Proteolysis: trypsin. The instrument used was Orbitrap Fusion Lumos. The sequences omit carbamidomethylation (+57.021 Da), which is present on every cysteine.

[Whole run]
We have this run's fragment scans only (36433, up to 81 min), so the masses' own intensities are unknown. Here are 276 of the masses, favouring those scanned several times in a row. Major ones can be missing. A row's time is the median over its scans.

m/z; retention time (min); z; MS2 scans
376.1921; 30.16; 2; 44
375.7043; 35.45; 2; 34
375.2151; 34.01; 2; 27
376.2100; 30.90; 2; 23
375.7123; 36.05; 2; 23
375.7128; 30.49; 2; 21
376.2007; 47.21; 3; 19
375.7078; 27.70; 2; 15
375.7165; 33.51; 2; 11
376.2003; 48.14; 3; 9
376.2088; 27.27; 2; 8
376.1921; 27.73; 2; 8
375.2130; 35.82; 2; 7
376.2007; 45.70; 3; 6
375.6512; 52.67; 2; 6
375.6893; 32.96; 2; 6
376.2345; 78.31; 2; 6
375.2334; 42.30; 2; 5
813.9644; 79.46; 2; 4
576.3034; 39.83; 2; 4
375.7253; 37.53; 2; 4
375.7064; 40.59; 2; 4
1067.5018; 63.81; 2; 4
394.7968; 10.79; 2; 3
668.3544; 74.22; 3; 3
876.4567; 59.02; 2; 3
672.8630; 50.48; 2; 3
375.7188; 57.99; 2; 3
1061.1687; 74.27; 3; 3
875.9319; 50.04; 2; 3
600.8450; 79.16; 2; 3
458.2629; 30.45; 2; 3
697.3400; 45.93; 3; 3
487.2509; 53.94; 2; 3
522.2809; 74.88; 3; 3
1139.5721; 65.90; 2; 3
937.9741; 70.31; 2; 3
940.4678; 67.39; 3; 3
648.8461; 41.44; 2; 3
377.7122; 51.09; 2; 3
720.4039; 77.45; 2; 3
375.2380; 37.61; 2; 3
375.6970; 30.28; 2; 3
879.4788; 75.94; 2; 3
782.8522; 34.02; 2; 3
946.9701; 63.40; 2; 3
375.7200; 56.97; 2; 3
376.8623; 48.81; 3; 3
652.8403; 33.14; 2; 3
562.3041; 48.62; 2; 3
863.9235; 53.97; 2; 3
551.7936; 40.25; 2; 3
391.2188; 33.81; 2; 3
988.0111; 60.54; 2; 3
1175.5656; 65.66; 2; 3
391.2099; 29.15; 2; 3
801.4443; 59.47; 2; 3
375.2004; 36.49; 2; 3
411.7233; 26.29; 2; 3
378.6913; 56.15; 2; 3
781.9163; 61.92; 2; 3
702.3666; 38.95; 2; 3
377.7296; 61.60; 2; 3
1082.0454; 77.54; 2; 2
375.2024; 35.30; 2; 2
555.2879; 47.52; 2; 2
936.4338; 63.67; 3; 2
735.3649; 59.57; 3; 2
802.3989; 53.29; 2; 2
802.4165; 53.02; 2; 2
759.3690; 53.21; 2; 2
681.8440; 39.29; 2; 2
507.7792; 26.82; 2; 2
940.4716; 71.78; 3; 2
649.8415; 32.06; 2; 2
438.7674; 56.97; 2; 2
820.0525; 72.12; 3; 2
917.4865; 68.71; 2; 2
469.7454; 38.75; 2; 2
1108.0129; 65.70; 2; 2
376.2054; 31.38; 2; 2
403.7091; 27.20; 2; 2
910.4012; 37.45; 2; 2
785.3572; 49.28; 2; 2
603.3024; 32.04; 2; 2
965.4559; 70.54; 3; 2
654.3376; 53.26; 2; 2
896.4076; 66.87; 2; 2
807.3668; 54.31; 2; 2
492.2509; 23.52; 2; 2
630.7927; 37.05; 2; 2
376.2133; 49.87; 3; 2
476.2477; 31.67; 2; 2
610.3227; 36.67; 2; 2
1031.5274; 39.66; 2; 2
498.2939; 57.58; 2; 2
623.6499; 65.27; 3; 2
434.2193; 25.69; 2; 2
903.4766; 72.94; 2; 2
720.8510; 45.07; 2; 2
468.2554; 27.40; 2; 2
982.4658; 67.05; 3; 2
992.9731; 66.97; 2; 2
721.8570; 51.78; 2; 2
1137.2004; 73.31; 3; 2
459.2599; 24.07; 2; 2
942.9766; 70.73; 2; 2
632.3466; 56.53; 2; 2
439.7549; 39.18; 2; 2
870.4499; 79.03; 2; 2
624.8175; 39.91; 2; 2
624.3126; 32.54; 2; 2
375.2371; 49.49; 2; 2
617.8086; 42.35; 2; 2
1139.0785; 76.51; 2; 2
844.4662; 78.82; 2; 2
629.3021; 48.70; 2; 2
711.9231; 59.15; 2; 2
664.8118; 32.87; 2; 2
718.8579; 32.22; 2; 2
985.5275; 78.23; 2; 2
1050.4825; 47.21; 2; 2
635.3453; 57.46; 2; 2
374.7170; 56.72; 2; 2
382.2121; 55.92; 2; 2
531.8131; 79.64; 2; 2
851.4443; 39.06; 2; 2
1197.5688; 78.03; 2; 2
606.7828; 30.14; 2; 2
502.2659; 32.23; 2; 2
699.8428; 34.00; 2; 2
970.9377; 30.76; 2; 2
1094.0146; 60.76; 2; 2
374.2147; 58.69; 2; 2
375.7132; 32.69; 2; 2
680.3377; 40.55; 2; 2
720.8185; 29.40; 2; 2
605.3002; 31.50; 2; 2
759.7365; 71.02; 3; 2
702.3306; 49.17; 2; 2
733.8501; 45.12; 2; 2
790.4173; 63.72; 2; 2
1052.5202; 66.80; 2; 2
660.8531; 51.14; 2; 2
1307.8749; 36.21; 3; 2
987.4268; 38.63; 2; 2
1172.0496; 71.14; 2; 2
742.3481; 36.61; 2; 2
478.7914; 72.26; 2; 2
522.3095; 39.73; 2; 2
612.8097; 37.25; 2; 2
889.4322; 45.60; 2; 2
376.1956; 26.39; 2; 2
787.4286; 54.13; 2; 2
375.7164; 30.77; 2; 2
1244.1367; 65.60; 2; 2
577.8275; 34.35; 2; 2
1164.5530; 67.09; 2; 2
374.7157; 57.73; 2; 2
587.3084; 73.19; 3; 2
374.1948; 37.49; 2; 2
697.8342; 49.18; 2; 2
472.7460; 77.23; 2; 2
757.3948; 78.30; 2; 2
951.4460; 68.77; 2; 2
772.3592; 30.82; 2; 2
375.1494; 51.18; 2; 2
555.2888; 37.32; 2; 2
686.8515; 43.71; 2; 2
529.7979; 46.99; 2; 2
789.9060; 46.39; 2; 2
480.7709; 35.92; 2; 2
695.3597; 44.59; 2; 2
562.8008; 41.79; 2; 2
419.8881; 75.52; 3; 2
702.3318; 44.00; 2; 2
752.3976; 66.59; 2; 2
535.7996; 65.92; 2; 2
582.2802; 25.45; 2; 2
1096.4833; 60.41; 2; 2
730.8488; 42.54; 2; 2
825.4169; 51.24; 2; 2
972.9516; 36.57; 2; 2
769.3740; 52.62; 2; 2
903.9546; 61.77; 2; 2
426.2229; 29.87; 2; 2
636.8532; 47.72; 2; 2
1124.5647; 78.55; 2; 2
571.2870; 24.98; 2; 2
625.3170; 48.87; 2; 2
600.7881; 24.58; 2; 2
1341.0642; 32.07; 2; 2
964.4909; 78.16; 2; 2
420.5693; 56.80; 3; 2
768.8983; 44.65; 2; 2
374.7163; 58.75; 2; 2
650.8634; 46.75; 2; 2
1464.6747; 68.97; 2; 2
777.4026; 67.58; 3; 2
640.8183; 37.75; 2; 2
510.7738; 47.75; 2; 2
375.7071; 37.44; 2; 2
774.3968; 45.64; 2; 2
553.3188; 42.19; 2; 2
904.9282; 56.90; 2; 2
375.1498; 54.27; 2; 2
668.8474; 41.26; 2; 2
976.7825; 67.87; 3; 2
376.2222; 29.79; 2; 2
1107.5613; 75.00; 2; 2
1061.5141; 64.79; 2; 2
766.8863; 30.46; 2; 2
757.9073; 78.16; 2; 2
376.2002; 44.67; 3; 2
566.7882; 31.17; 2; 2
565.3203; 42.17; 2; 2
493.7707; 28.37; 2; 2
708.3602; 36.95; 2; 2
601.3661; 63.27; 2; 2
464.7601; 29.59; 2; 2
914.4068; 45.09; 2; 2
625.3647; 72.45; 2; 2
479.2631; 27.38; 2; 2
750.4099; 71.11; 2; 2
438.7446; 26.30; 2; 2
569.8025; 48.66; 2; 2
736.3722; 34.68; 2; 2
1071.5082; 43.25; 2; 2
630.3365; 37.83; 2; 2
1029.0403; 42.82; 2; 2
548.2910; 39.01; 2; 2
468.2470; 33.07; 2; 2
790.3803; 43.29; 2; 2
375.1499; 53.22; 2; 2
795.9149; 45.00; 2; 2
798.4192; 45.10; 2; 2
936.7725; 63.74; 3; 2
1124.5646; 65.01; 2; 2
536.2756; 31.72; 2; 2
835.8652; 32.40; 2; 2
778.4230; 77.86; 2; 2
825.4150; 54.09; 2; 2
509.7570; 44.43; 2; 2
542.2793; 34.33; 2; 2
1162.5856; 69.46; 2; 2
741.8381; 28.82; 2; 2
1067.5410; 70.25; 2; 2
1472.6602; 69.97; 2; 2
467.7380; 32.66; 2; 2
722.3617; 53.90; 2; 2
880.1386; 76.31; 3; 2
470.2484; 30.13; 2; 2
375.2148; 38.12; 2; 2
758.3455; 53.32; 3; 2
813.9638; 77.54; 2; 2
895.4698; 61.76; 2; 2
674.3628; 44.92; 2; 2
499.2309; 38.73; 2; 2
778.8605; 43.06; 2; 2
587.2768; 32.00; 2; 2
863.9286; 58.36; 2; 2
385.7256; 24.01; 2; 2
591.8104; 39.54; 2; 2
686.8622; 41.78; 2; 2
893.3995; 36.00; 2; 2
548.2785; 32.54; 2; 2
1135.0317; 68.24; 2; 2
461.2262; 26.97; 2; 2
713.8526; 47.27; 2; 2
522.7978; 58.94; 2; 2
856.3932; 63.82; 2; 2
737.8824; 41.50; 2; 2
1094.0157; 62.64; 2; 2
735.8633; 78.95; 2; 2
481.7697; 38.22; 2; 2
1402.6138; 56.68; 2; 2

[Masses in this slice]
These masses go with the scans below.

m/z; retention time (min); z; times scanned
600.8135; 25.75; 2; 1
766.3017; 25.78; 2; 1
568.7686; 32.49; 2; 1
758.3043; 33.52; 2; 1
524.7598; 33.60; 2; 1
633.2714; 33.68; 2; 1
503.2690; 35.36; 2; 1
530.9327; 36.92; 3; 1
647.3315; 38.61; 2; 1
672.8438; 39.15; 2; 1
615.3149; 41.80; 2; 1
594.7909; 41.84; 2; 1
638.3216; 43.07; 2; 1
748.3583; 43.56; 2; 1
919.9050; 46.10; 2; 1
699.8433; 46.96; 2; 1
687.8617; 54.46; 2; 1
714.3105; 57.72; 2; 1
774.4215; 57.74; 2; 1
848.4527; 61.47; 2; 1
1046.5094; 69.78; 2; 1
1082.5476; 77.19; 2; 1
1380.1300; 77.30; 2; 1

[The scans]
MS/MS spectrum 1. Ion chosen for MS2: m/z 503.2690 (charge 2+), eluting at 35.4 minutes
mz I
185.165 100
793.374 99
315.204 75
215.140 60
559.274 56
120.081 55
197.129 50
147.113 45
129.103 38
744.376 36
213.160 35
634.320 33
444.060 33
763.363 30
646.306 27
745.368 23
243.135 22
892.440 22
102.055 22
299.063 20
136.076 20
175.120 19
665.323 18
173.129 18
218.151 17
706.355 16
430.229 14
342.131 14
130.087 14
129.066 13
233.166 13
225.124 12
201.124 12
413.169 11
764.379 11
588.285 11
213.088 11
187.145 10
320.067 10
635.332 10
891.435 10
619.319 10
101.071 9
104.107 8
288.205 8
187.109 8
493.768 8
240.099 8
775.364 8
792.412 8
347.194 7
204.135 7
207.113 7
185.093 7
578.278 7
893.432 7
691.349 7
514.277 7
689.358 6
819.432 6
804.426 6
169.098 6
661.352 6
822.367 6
Peptide candidates:
  IVFSPDEAK [99%]
Fragment annotation: 147.113 [y1 +K], 218.151 [y2 +A], 347.194 [y3 +E], 559.274 [y5 +PD], 646.306 [y6 +S], 793.374 [y7 +F], 892.440 [y8 +V], 213.160 [b2 +IV], 129.103 [y1-H2O], 130.087 [y1-NH3], 201.124 [y2-NH3], 775.364 [y7-H2O], 185.165 [a2], 342.131 [PDE internal], 413.169 [PDEA internal], 102.055 [immonium E], 120.081 [immonium F]

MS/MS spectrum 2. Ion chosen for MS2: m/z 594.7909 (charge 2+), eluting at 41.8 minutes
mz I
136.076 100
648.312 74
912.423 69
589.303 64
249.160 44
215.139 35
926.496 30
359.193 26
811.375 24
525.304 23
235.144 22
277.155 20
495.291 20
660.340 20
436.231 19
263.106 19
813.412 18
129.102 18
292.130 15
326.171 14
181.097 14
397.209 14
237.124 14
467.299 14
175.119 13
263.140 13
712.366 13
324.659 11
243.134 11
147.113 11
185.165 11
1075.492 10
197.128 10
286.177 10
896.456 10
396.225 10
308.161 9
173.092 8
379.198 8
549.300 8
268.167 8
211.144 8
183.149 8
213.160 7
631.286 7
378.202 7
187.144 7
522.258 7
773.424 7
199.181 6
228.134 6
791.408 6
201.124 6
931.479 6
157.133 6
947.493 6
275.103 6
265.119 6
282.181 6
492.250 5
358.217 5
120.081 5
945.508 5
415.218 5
Peptide candidates:
  LYTYPDNFR [99%]
Fragment annotation: 175.119 [y1 +R], 436.231 [y3 +NF], 648.312 [y5 +PD], 324.659 [y5++], 811.375 [y6 +Y], 912.423 [y7 +T], 1075.492 [y8 +Y], 277.155 [b2 +LY], 378.202 [b3 +T], 631.286 [y5-NH3], 249.160 [a2], 120.081 [immonium F], 136.076 [immonium Y]

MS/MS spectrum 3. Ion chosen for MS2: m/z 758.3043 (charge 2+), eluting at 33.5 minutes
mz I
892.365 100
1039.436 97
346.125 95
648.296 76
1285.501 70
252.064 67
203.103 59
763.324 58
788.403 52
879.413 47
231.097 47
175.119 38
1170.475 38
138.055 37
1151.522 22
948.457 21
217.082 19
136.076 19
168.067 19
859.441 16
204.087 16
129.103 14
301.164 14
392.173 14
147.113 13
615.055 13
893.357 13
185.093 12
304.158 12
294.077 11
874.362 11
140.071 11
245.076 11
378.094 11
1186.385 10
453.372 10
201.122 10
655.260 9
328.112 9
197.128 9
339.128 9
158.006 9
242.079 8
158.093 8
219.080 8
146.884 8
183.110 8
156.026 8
Peptide candidates:
  TEDMFEDSQEER [99%]
Fragment annotation: 175.119 [y1 +R], 304.158 [y2 +E], 648.296 [y5 +SQE], 763.324 [y6 +D], 892.365 [y7 +E], 1039.436 [y8 +F], 1170.475 [y9 +M], 1285.501 [y10 +D], 231.097 [b2 +TE], 346.125 [b3 +D], 158.093 [y1-NH3], 874.362 [y7-H2O], 328.112 [b3-H2O], 203.103 [a2], 217.082 [ED-CO internal], 245.076 [ED internal]

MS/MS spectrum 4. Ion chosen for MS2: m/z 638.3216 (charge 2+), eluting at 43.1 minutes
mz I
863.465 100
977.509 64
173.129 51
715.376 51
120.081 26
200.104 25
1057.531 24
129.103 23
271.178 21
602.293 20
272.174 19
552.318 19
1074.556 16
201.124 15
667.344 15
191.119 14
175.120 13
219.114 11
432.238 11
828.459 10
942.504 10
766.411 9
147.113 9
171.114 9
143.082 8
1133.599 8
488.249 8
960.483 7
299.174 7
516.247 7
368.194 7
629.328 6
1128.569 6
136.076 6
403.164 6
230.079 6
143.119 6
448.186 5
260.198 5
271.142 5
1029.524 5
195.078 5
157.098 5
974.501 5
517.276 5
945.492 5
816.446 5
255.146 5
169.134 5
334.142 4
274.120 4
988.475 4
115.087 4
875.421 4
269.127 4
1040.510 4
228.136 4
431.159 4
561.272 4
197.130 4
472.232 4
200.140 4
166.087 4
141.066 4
Peptide candidates:
  FADNILNSEPR [99%]
Fragment annotation: 175.120 [y1 +R], 272.174 [y2 +P], 488.249 [y4 +SE], 602.293 [y5 +N], 715.376 [y6 +L], 828.459 [y7 +I], 942.504 [y8 +N], 1057.531 [y9 +D], 1128.569 [y10 +A], 219.114 [b2 +FA], 334.142 [b3 +D], 448.186 [b4 +N], 561.272 [b5 +I], 875.421 [b8 +LNS], 255.146 [y2-NH3], 1040.510 [y9-NH3], 431.159 [b4-NH3], 191.119 [a2], 120.081 [immonium F]

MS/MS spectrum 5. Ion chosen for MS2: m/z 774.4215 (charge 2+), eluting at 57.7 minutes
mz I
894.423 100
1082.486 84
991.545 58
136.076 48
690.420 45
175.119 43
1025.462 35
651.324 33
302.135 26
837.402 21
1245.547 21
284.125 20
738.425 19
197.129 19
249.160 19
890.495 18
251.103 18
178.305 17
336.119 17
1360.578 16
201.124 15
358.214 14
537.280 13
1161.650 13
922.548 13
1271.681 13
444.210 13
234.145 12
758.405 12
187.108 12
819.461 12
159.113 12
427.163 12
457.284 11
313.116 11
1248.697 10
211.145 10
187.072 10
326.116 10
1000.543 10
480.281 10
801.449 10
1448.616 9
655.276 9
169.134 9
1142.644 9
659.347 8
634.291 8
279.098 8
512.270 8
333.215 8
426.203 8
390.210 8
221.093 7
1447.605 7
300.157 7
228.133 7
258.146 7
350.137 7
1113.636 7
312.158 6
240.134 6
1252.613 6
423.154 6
Peptide candidates: not identified

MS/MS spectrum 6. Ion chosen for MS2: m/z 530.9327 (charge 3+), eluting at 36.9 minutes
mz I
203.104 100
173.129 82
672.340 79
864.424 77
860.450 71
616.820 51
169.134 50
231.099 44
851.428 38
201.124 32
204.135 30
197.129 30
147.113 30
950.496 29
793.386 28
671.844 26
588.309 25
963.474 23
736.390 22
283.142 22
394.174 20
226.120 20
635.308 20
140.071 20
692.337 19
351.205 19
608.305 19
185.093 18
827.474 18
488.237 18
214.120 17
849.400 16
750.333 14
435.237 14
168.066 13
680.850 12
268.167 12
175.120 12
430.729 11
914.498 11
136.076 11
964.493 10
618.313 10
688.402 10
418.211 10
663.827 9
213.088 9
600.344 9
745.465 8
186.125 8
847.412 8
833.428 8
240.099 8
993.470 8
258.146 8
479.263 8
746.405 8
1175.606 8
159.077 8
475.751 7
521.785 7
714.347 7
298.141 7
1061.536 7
Peptide candidates:
  TEQGPQVDKTQFGR [90%]
Fragment annotation: 175.120 [y1 +R], 608.305 [y5], 851.428 [y7 +DK], 950.496 [y8 +V], 475.751 [y8++], 1175.606 [y10 +PQ], 588.309 [y10++], 616.820 [y11++ +G], 680.850 [y12++ +Q], 231.099 [b2 +TE], 833.428 [y7-H2O], 1061.536 [y9-NH3], 671.844 [y12-H2O++], 672.340 [y12-NH3++], 213.088 [b2-H2O], 203.104 [a2]

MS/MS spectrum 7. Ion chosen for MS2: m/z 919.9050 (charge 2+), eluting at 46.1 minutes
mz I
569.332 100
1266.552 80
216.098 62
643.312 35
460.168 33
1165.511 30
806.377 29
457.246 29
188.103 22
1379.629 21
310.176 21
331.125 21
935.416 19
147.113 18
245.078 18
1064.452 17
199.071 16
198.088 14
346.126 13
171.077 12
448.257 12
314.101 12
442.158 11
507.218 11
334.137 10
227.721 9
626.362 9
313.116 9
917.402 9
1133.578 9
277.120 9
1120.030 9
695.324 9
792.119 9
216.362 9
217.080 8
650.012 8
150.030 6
Peptide candidates:
  NTDEITSE[Methyl]EYGEFYK [75%]
  none of these [25%]
Fragment annotation: 147.113 [y1 +K], 310.176 [y2 +Y], 457.246 [y3 +F], 643.312 [y5 +GE], 806.377 [y6 +Y], 935.416 [y7 +E], 1165.511 [y9 +SE[Methyl]], 1266.552 [y10 +T], 1379.629 [y11 +I], 216.098 [b2 +NT], 331.125 [b3 +D], 460.168 [b4 +E], 917.402 [y7-H2O], 198.088 [b2-H2O], 199.071 [b2-NH3], 313.116 [b3-H2O], 314.101 [b3-NH3], 442.158 [b4-H2O], 188.103 [a2], 245.078 [DE internal], 277.120 [EF internal], 334.137 [GEF internal], 346.126 [TDE internal]

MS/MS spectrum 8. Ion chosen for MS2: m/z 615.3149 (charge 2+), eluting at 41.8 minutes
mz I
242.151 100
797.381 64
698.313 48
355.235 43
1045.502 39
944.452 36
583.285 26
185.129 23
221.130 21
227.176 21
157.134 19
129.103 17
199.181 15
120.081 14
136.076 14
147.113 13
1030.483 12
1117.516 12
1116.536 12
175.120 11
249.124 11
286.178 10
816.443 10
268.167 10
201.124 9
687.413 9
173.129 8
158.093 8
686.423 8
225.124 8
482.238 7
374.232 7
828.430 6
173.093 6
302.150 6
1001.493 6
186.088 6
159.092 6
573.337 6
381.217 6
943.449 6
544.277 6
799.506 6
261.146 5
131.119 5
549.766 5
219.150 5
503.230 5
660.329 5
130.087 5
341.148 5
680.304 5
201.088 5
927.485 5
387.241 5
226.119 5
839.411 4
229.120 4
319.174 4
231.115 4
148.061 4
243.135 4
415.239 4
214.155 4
Peptide candidates:
  LATFVDTYGSR [99%]
Fragment annotation: 175.120 [y1 +R], 319.174 [y3 +GS], 482.238 [y4 +Y], 583.285 [y5 +T], 698.313 [y6 +D], 797.381 [y7 +V], 944.452 [y8 +F], 1045.502 [y9 +T], 1116.536 [y10 +A], 185.129 [b2 +LA], 286.178 [b3 +T], 158.093 [y1-NH3], 302.150 [y3-NH3], 680.304 [y6-H2O], 341.148 [y6-NH3++], 549.766 [y10-H2O++], 268.167 [b3-H2O], 415.239 [b4-H2O], 157.134 [a2], 173.093 [AT internal], 221.130 [TF-CO internal], 231.115 [TF-H2O internal], 249.124 [TF internal], 120.081 [immonium F], 136.076 [immonium Y]

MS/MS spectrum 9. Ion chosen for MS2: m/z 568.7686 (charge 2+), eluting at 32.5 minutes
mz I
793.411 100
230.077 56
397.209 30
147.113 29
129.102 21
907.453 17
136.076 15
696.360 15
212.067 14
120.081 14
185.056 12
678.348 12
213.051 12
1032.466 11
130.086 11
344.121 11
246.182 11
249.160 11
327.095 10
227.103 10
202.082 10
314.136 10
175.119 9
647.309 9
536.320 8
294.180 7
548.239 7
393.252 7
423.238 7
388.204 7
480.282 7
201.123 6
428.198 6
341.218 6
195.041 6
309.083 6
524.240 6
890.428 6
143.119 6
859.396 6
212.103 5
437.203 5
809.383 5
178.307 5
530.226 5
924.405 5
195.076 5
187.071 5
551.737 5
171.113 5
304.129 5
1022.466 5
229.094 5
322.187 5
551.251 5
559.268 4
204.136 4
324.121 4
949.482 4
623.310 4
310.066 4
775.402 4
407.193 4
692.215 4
Peptide candidates:
  DNNPESSFVK [99%]
Fragment annotation: 147.113 [y1 +K], 246.182 [y2 +V], 393.252 [y3 +F], 480.282 [y4 +S], 696.360 [y6 +ES], 793.411 [y7 +P], 397.209 [y7++], 907.453 [y8 +N], 230.077 [b2 +DN], 344.121 [b3 +N], 129.102 [y1-H2O], 130.086 [y1-NH3], 678.348 [y6-H2O], 775.402 [y7-H2O], 388.204 [y7-H2O++], 890.428 [y8-NH3], 212.067 [b2-H2O], 213.051 [b2-NH3], 327.095 [b3-NH3], 202.082 [a2], 212.103 [NP internal], 227.103 [PE internal], 229.094 [NN internal], 314.136 [PES internal], 548.239 [PESSF internal], 647.309 [PESSFV internal], 120.081 [immonium F]

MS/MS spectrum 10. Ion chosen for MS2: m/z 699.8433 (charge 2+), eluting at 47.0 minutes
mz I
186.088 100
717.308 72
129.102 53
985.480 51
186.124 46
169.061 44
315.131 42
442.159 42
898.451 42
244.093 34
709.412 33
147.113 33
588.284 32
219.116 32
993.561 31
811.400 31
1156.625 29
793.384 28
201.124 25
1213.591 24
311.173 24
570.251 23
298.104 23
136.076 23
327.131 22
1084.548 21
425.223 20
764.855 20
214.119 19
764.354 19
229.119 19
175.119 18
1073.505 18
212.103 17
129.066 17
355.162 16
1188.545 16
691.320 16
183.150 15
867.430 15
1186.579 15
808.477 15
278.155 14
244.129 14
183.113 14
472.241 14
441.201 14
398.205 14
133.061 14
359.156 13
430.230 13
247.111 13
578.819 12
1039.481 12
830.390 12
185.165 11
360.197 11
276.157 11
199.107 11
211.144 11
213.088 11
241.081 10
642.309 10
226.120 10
Peptide candidates:
  GQEVSPNVYFMK [99%]
Fragment annotation: 147.113 [y1 +K], 278.155 [y2 +M], 425.223 [y3 +F], 588.284 [y4 +Y], 898.451 [y7 +PNV], 985.480 [y8 +S], 1084.548 [y9 +V], 1213.591 [y10 +E], 186.088 [b2 +GQ], 315.131 [b3 +E], 811.400 [b8], 129.102 [y1-H2O], 169.061 [b2-NH3], 298.104 [b3-NH3], 793.384 [b8-H2O], 691.320 [p-NH3++], 311.173 [PNV internal], 398.205 [VSPN internal], 136.076 [immonium Y]

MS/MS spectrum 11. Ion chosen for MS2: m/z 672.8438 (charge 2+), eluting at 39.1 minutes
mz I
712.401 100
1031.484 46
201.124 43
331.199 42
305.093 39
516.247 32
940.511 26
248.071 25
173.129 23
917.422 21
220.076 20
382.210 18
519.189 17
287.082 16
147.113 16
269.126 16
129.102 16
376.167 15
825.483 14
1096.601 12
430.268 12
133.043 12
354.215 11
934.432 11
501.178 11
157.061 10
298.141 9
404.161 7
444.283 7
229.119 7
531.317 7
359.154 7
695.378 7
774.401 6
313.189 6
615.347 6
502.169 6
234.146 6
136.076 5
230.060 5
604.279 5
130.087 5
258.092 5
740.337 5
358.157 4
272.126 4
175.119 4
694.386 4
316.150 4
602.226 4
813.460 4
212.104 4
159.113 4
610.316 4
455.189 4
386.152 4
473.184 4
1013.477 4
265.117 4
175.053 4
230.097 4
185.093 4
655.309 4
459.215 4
Peptide candidates:
  SLIPCQDTPSVK [90%]
Fragment annotation: 147.113 [y1 +K], 430.268 [y4 +PSV], 531.317 [y5 +T], 774.401 [y7 +QD], 934.432 [y8 +C], 1031.484 [y9 +P], 516.247 [y9++], 201.124 [b2 +SL], 129.102 [y1-H2O], 130.087 [y1-NH3], 1013.477 [y9-H2O], 173.129 [a2], 386.152 [PCQ internal], 501.178 [PCQD internal], 602.226 [PCQDT internal], 133.043 [immonium C(cam)]

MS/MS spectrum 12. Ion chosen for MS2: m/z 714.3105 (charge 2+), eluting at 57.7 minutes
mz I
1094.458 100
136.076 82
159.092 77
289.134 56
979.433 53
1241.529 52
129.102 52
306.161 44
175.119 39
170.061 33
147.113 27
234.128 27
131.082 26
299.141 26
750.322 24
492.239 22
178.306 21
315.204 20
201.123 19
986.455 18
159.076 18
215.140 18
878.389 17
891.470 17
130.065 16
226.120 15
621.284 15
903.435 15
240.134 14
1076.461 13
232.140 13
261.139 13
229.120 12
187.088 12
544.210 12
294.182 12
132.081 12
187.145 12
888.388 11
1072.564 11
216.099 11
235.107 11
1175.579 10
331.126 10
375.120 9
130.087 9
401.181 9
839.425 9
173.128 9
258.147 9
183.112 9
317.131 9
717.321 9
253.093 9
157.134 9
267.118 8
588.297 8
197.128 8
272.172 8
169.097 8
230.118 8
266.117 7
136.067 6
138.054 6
Peptide candidates:
  WFDTQEEWMR [75%]
  none of these [25%]
Fragment annotation: 175.119 [y1 +R], 306.161 [y2 +M], 492.239 [y3 +W], 621.284 [y4 +E], 750.322 [y5 +E], 878.389 [y6 +Q], 979.433 [y7 +T], 1094.458 [y8 +D], 1241.529 [y9 +F], 289.134 [y2-NH3], 159.092 [immonium W]

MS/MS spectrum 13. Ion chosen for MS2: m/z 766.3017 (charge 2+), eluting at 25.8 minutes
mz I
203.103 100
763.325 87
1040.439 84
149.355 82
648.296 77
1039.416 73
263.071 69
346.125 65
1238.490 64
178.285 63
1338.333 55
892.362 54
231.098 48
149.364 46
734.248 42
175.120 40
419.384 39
Compared with scan 3, this peptide measures about 15.99 Da heavier. Shared peaks include scan 3's b2, b3, y1, y5, y6 and y7.
Peptide candidates:
  TEDM[Oxidation]FEDSQEER [99%]
Fragment annotation: 175.120 [y1 +R], 648.296 [y5], 763.325 [y6 +D], 892.362 [y7 +E], 231.098 [b2 +TE], 346.125 [b3 +D], 203.103 [a2], 263.071 [DM[Oxidation] internal]

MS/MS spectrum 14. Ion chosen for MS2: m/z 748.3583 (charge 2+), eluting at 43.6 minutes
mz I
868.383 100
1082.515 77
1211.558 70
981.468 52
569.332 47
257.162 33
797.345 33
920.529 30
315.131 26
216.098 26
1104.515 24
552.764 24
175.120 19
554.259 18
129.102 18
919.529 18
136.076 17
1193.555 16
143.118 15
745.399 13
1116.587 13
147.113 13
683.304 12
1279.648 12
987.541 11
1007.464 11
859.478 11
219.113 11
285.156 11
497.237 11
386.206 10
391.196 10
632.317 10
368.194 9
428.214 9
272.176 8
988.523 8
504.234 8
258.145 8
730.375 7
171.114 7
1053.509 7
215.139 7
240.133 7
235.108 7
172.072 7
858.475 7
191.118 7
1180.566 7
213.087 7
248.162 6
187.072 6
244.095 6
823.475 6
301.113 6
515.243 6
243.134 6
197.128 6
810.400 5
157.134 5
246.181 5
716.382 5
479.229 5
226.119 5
Peptide candidates: no reliable match

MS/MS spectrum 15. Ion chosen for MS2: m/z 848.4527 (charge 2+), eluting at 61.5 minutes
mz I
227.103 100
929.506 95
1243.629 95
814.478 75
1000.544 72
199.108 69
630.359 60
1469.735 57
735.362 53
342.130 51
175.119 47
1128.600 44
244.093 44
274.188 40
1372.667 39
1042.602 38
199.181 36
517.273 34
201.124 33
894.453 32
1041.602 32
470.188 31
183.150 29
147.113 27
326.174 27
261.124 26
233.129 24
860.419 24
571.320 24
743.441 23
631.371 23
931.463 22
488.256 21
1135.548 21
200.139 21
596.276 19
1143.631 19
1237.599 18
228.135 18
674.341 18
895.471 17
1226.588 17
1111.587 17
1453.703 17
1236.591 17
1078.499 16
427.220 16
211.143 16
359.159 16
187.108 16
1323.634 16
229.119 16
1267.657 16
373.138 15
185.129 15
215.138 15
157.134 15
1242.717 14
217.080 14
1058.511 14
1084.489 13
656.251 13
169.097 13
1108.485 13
Peptide candidates:
  LLPEDQADAILNEVR [99%]
Fragment annotation: 175.119 [y1 +R], 274.188 [y2 +V], 517.273 [y4 +NE], 630.359 [y5 +L], 743.441 [y6 +I], 814.478 [y7 +A], 929.506 [y8 +D], 1000.544 [y9 +A], 1128.600 [y10 +Q], 1243.629 [y11 +D], 1372.667 [y12 +E], 1469.735 [y13 +P], 735.362 [y13++], 1111.587 [y10-NH3], 199.181 [a2], 157.134 [AI-CO internal], 183.150 [LP-CO internal], 185.129 [AI internal], 199.108 [PE-CO internal], 200.139 [LN-CO internal], 201.124 [EV-CO internal], 211.143 [LP internal], 227.103 [PE internal], 228.135 [LN internal], 229.119 [EV internal], 244.093 [DQ internal], 342.130 [PED internal], 373.138 [EDQ internal], 470.188 [PEDQ internal], 656.251 [PEDQAD internal]

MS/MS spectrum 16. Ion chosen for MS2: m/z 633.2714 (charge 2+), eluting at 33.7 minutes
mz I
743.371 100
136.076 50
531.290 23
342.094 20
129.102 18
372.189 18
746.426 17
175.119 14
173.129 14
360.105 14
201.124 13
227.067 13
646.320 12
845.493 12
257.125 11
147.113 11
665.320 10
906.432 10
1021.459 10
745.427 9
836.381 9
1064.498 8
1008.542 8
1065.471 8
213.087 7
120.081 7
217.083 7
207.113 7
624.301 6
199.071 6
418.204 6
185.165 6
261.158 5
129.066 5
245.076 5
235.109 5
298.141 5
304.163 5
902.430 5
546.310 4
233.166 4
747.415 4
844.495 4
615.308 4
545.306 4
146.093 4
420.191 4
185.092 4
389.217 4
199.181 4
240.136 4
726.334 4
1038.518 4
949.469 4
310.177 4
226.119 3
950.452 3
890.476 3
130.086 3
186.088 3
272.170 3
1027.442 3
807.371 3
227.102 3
Peptide candidates:
  EDDYPDLNER [99%]
Fragment annotation: 175.119 [y1 +R], 304.163 [y2 +E], 418.204 [y3 +N], 531.290 [y4 +L], 646.320 [y5 +D], 743.371 [y6 +P], 372.189 [y6++], 906.432 [y7 +Y], 1021.459 [y8 +D], 245.076 [b2 +ED], 360.105 [b3 +D], 726.334 [y6-NH3], 227.067 [b2-H2O], 342.094 [b3-H2O], 217.083 [a2], 185.092 [PD-CO internal], 213.087 [PD internal], 136.076 [immonium Y]

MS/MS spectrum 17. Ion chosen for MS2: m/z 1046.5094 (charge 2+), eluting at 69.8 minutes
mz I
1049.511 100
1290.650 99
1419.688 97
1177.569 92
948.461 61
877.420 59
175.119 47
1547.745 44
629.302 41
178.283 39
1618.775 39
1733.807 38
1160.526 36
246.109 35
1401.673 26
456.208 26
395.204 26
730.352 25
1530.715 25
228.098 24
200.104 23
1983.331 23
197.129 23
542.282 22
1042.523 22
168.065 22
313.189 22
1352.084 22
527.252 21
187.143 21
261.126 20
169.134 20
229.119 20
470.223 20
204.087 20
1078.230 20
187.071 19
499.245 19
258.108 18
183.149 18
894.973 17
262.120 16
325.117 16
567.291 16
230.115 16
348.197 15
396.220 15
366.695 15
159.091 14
Peptide candidates: unidentified

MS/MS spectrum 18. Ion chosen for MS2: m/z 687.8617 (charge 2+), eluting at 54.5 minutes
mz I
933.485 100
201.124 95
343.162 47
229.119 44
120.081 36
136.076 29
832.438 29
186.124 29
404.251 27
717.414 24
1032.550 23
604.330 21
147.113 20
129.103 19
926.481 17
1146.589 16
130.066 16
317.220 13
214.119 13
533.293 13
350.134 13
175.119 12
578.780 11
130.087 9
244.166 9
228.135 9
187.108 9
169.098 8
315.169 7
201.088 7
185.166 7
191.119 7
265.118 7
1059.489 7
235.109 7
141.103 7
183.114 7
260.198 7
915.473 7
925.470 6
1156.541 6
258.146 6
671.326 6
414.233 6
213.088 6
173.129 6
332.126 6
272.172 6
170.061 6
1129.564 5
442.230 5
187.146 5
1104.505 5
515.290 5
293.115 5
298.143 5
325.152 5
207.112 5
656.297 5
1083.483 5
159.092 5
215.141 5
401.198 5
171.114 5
Peptide candidates: unknown

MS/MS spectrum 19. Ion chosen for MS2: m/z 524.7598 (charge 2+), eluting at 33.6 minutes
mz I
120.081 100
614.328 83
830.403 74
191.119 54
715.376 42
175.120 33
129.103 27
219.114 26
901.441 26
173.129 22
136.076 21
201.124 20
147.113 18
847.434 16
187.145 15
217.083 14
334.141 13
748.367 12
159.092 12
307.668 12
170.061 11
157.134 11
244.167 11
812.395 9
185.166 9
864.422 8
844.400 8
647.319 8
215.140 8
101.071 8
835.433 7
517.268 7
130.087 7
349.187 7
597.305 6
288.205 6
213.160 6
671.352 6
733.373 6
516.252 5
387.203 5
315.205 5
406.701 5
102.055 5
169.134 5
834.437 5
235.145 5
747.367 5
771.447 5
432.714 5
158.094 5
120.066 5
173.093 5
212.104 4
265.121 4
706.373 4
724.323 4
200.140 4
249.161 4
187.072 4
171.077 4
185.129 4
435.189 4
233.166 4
Peptide candidates:
  FAN[Deamidated]TPNLDR [99%]
Fragment annotation: 175.120 [y1 +R], 614.328 [y5], 307.668 [y5++], 715.376 [y6 +T], 830.403 [y7 +N[Deamidated]], 901.441 [y8 +A], 219.114 [b2 +FA], 334.141 [b3 +N[Deamidated]], 435.189 [b4 +T], 158.094 [y1-NH3], 597.305 [y5-NH3], 349.187 [y6-H2O++], 812.395 [y7-H2O], 406.701 [y7-H2O++], 191.119 [a2], 187.072 [AN[Deamidated] internal], 212.104 [PN internal], 217.083 [N[Deamidated]T internal], 120.081 [immonium F]

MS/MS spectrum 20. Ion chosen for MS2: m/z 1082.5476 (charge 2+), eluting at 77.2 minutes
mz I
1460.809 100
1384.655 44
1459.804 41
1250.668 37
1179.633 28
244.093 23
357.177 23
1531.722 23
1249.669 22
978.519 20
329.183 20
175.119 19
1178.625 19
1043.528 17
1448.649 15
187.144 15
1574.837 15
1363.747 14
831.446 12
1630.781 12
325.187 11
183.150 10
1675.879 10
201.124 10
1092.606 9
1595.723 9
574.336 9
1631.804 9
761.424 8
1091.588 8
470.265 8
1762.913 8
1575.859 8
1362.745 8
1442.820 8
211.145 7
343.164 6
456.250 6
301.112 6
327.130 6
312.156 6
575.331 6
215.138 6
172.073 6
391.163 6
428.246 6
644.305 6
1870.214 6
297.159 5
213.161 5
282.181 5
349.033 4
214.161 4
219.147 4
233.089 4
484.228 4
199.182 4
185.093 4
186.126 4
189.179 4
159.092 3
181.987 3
Peptide candidates:
  GNETSTN[Deamidated]PIASIFAWTQGLR [98%]
Fragment annotation: 175.119 [y1 +R], 574.336 [y5], 831.446 [y7 +AW], 978.519 [y8 +F], 1091.588 [y9 +I], 1178.625 [y10 +S], 1249.669 [y11 +A], 1362.745 [y12 +I], 1459.804 [y13 +P], 1574.837 [y14 +N[Deamidated]], 1675.879 [y15 +T], 1762.913 [y16 +S], 172.073 [b2 +GN], 301.112 [b3 +E], 456.250 [y4-NH3], 282.181 [PIA internal], 159.092 [immonium W]

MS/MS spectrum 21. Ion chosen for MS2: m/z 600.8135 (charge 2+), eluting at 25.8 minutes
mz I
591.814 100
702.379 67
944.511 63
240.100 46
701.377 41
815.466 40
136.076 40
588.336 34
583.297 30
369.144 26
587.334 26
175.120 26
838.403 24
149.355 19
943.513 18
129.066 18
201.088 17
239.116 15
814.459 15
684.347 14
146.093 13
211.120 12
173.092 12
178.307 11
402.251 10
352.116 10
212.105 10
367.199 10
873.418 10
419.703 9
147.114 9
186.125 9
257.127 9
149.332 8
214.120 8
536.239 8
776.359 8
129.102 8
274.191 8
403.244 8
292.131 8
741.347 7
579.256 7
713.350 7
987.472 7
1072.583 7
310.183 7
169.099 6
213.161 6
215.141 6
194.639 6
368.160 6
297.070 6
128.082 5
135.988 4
Peptide candidates:
  QQELNGQNLR picked at isotope +1 [99%]
Fragment annotation: 175.120 [y1 +R], 402.251 [y3 +NL], 587.334 [y5 +GQ], 701.377 [y6 +N], 814.459 [y7 +L], 943.513 [y8 +E], 257.127 [b2 +QQ], 684.347 [y6-NH3], 239.116 [b2-H2O], 240.100 [b2-NH3], 368.160 [b3-H2O], 369.144 [b3-NH3], 591.814 [p-NH3++], 588.336 [y5 M+1], 702.379 [y6 M+1], 815.466 [y7 M+1], 944.511 [y8 M+1]

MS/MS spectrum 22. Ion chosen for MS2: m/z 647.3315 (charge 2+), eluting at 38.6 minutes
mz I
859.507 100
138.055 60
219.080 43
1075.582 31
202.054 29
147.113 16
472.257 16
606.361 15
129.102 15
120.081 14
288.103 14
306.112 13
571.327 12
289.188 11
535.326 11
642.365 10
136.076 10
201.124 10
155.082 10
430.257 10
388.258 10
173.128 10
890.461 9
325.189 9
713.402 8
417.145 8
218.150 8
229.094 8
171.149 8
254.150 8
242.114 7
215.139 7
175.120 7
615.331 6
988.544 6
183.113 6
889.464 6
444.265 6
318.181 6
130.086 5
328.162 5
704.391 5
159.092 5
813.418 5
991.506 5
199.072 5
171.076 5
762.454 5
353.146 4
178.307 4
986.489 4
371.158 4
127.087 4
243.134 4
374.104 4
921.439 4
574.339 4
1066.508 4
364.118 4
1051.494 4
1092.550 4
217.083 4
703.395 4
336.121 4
Peptide candidates:
  AM[Oxidation]SEPGVAFVAAK [99%]
Fragment annotation: 147.113 [y1 +K], 218.150 [y2 +A], 289.188 [y3 +A], 388.258 [y4 +V], 535.326 [y5 +F], 606.361 [y6 +A], 762.454 [y8 +GV], 859.507 [y9 +P], 430.257 [y9++], 988.544 [y10 +E], 1075.582 [y11 +S], 219.080 [b2 +AM[Oxidation]], 306.112 [b3 +S], 129.102 [y1-H2O], 130.086 [y1-NH3], 201.124 [y2-NH3], 155.082 [b2-CH4SO], 242.114 [b3-CH4SO], 288.103 [b3-H2O], 371.158 [b4-CH4SO], 417.145 [b4-H2O], 615.331 [p-CH4SO++], 199.072 [SE-H2O internal], 217.083 [SE internal], 254.150 [PGV internal], 318.181 [VAF internal], 325.189 [PGVA internal], 364.118 [M[Oxidation]SE internal], 472.257 [PGVAF internal], 571.327 [PGVAFV internal], 120.081 [immonium F]

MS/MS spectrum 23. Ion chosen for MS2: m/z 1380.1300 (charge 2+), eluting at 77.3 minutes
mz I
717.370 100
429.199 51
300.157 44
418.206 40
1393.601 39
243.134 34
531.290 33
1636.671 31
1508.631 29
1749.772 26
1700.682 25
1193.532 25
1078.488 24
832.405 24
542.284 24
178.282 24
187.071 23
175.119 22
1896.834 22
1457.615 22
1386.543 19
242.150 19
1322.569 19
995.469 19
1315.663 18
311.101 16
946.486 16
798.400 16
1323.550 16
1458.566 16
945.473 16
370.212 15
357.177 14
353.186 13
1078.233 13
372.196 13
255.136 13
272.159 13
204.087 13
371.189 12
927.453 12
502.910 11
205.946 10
Peptide candidates:
  DALELKQ[Deamidated]FIQDSEDMYDWLNER [85%]
  none of these [15%]
Fragment annotation: 175.119 [y1 +R], 418.206 [y3 +NE], 531.290 [y4 +L], 717.370 [y5 +W], 832.405 [y6 +D], 995.469 [y7 +Y], 1457.615 [y11], 1700.682 [y13 +QD], 187.071 [b2 +DA], 300.157 [b3 +L], 429.199 [b4 +E], 542.284 [b5 +L], 946.486 [b8 +KQ[Deamidated]F], 272.159 [a3], 242.150 [IQ internal], 243.134 [LE internal], 357.177 [IQD internal]

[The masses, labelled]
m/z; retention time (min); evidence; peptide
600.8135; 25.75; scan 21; QQELNGQNLR picked at isotope +1
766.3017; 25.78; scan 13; TEDM[Oxidation]FEDSQEER
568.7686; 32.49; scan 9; DNNPESSFVK
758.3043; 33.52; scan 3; TEDMFEDSQEER
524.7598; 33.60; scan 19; FAN[Deamidated]TPNLDR
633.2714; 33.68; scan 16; EDDYPDLNER
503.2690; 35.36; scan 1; IVFSPDEAK
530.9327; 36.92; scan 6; TEQGPQVDKTQFGR
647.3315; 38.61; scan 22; AM[Oxidation]SEPGVAFVAAK
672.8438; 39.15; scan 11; SLIPCQDTPSVK
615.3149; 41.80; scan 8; LATFVDTYGSR
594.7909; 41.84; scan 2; LYTYPDNFR
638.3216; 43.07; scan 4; FADNILNSEPR
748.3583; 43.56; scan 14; unlabelled
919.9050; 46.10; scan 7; NTDEITSE[Methyl]EYGEFYK (uncertain)
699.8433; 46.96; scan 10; GQEVSPNVYFMK
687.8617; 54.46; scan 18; unlabelled
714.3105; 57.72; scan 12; WFDTQEEWMR (uncertain)
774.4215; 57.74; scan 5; unlabelled
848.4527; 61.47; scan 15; LLPEDQADAILNEVR
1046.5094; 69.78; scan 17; unlabelled
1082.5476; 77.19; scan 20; GNETSTN[Deamidated]PIASIFAWTQGLR
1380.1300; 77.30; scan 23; DALELKQ[Deamidated]FIQDSEDMYDWLNER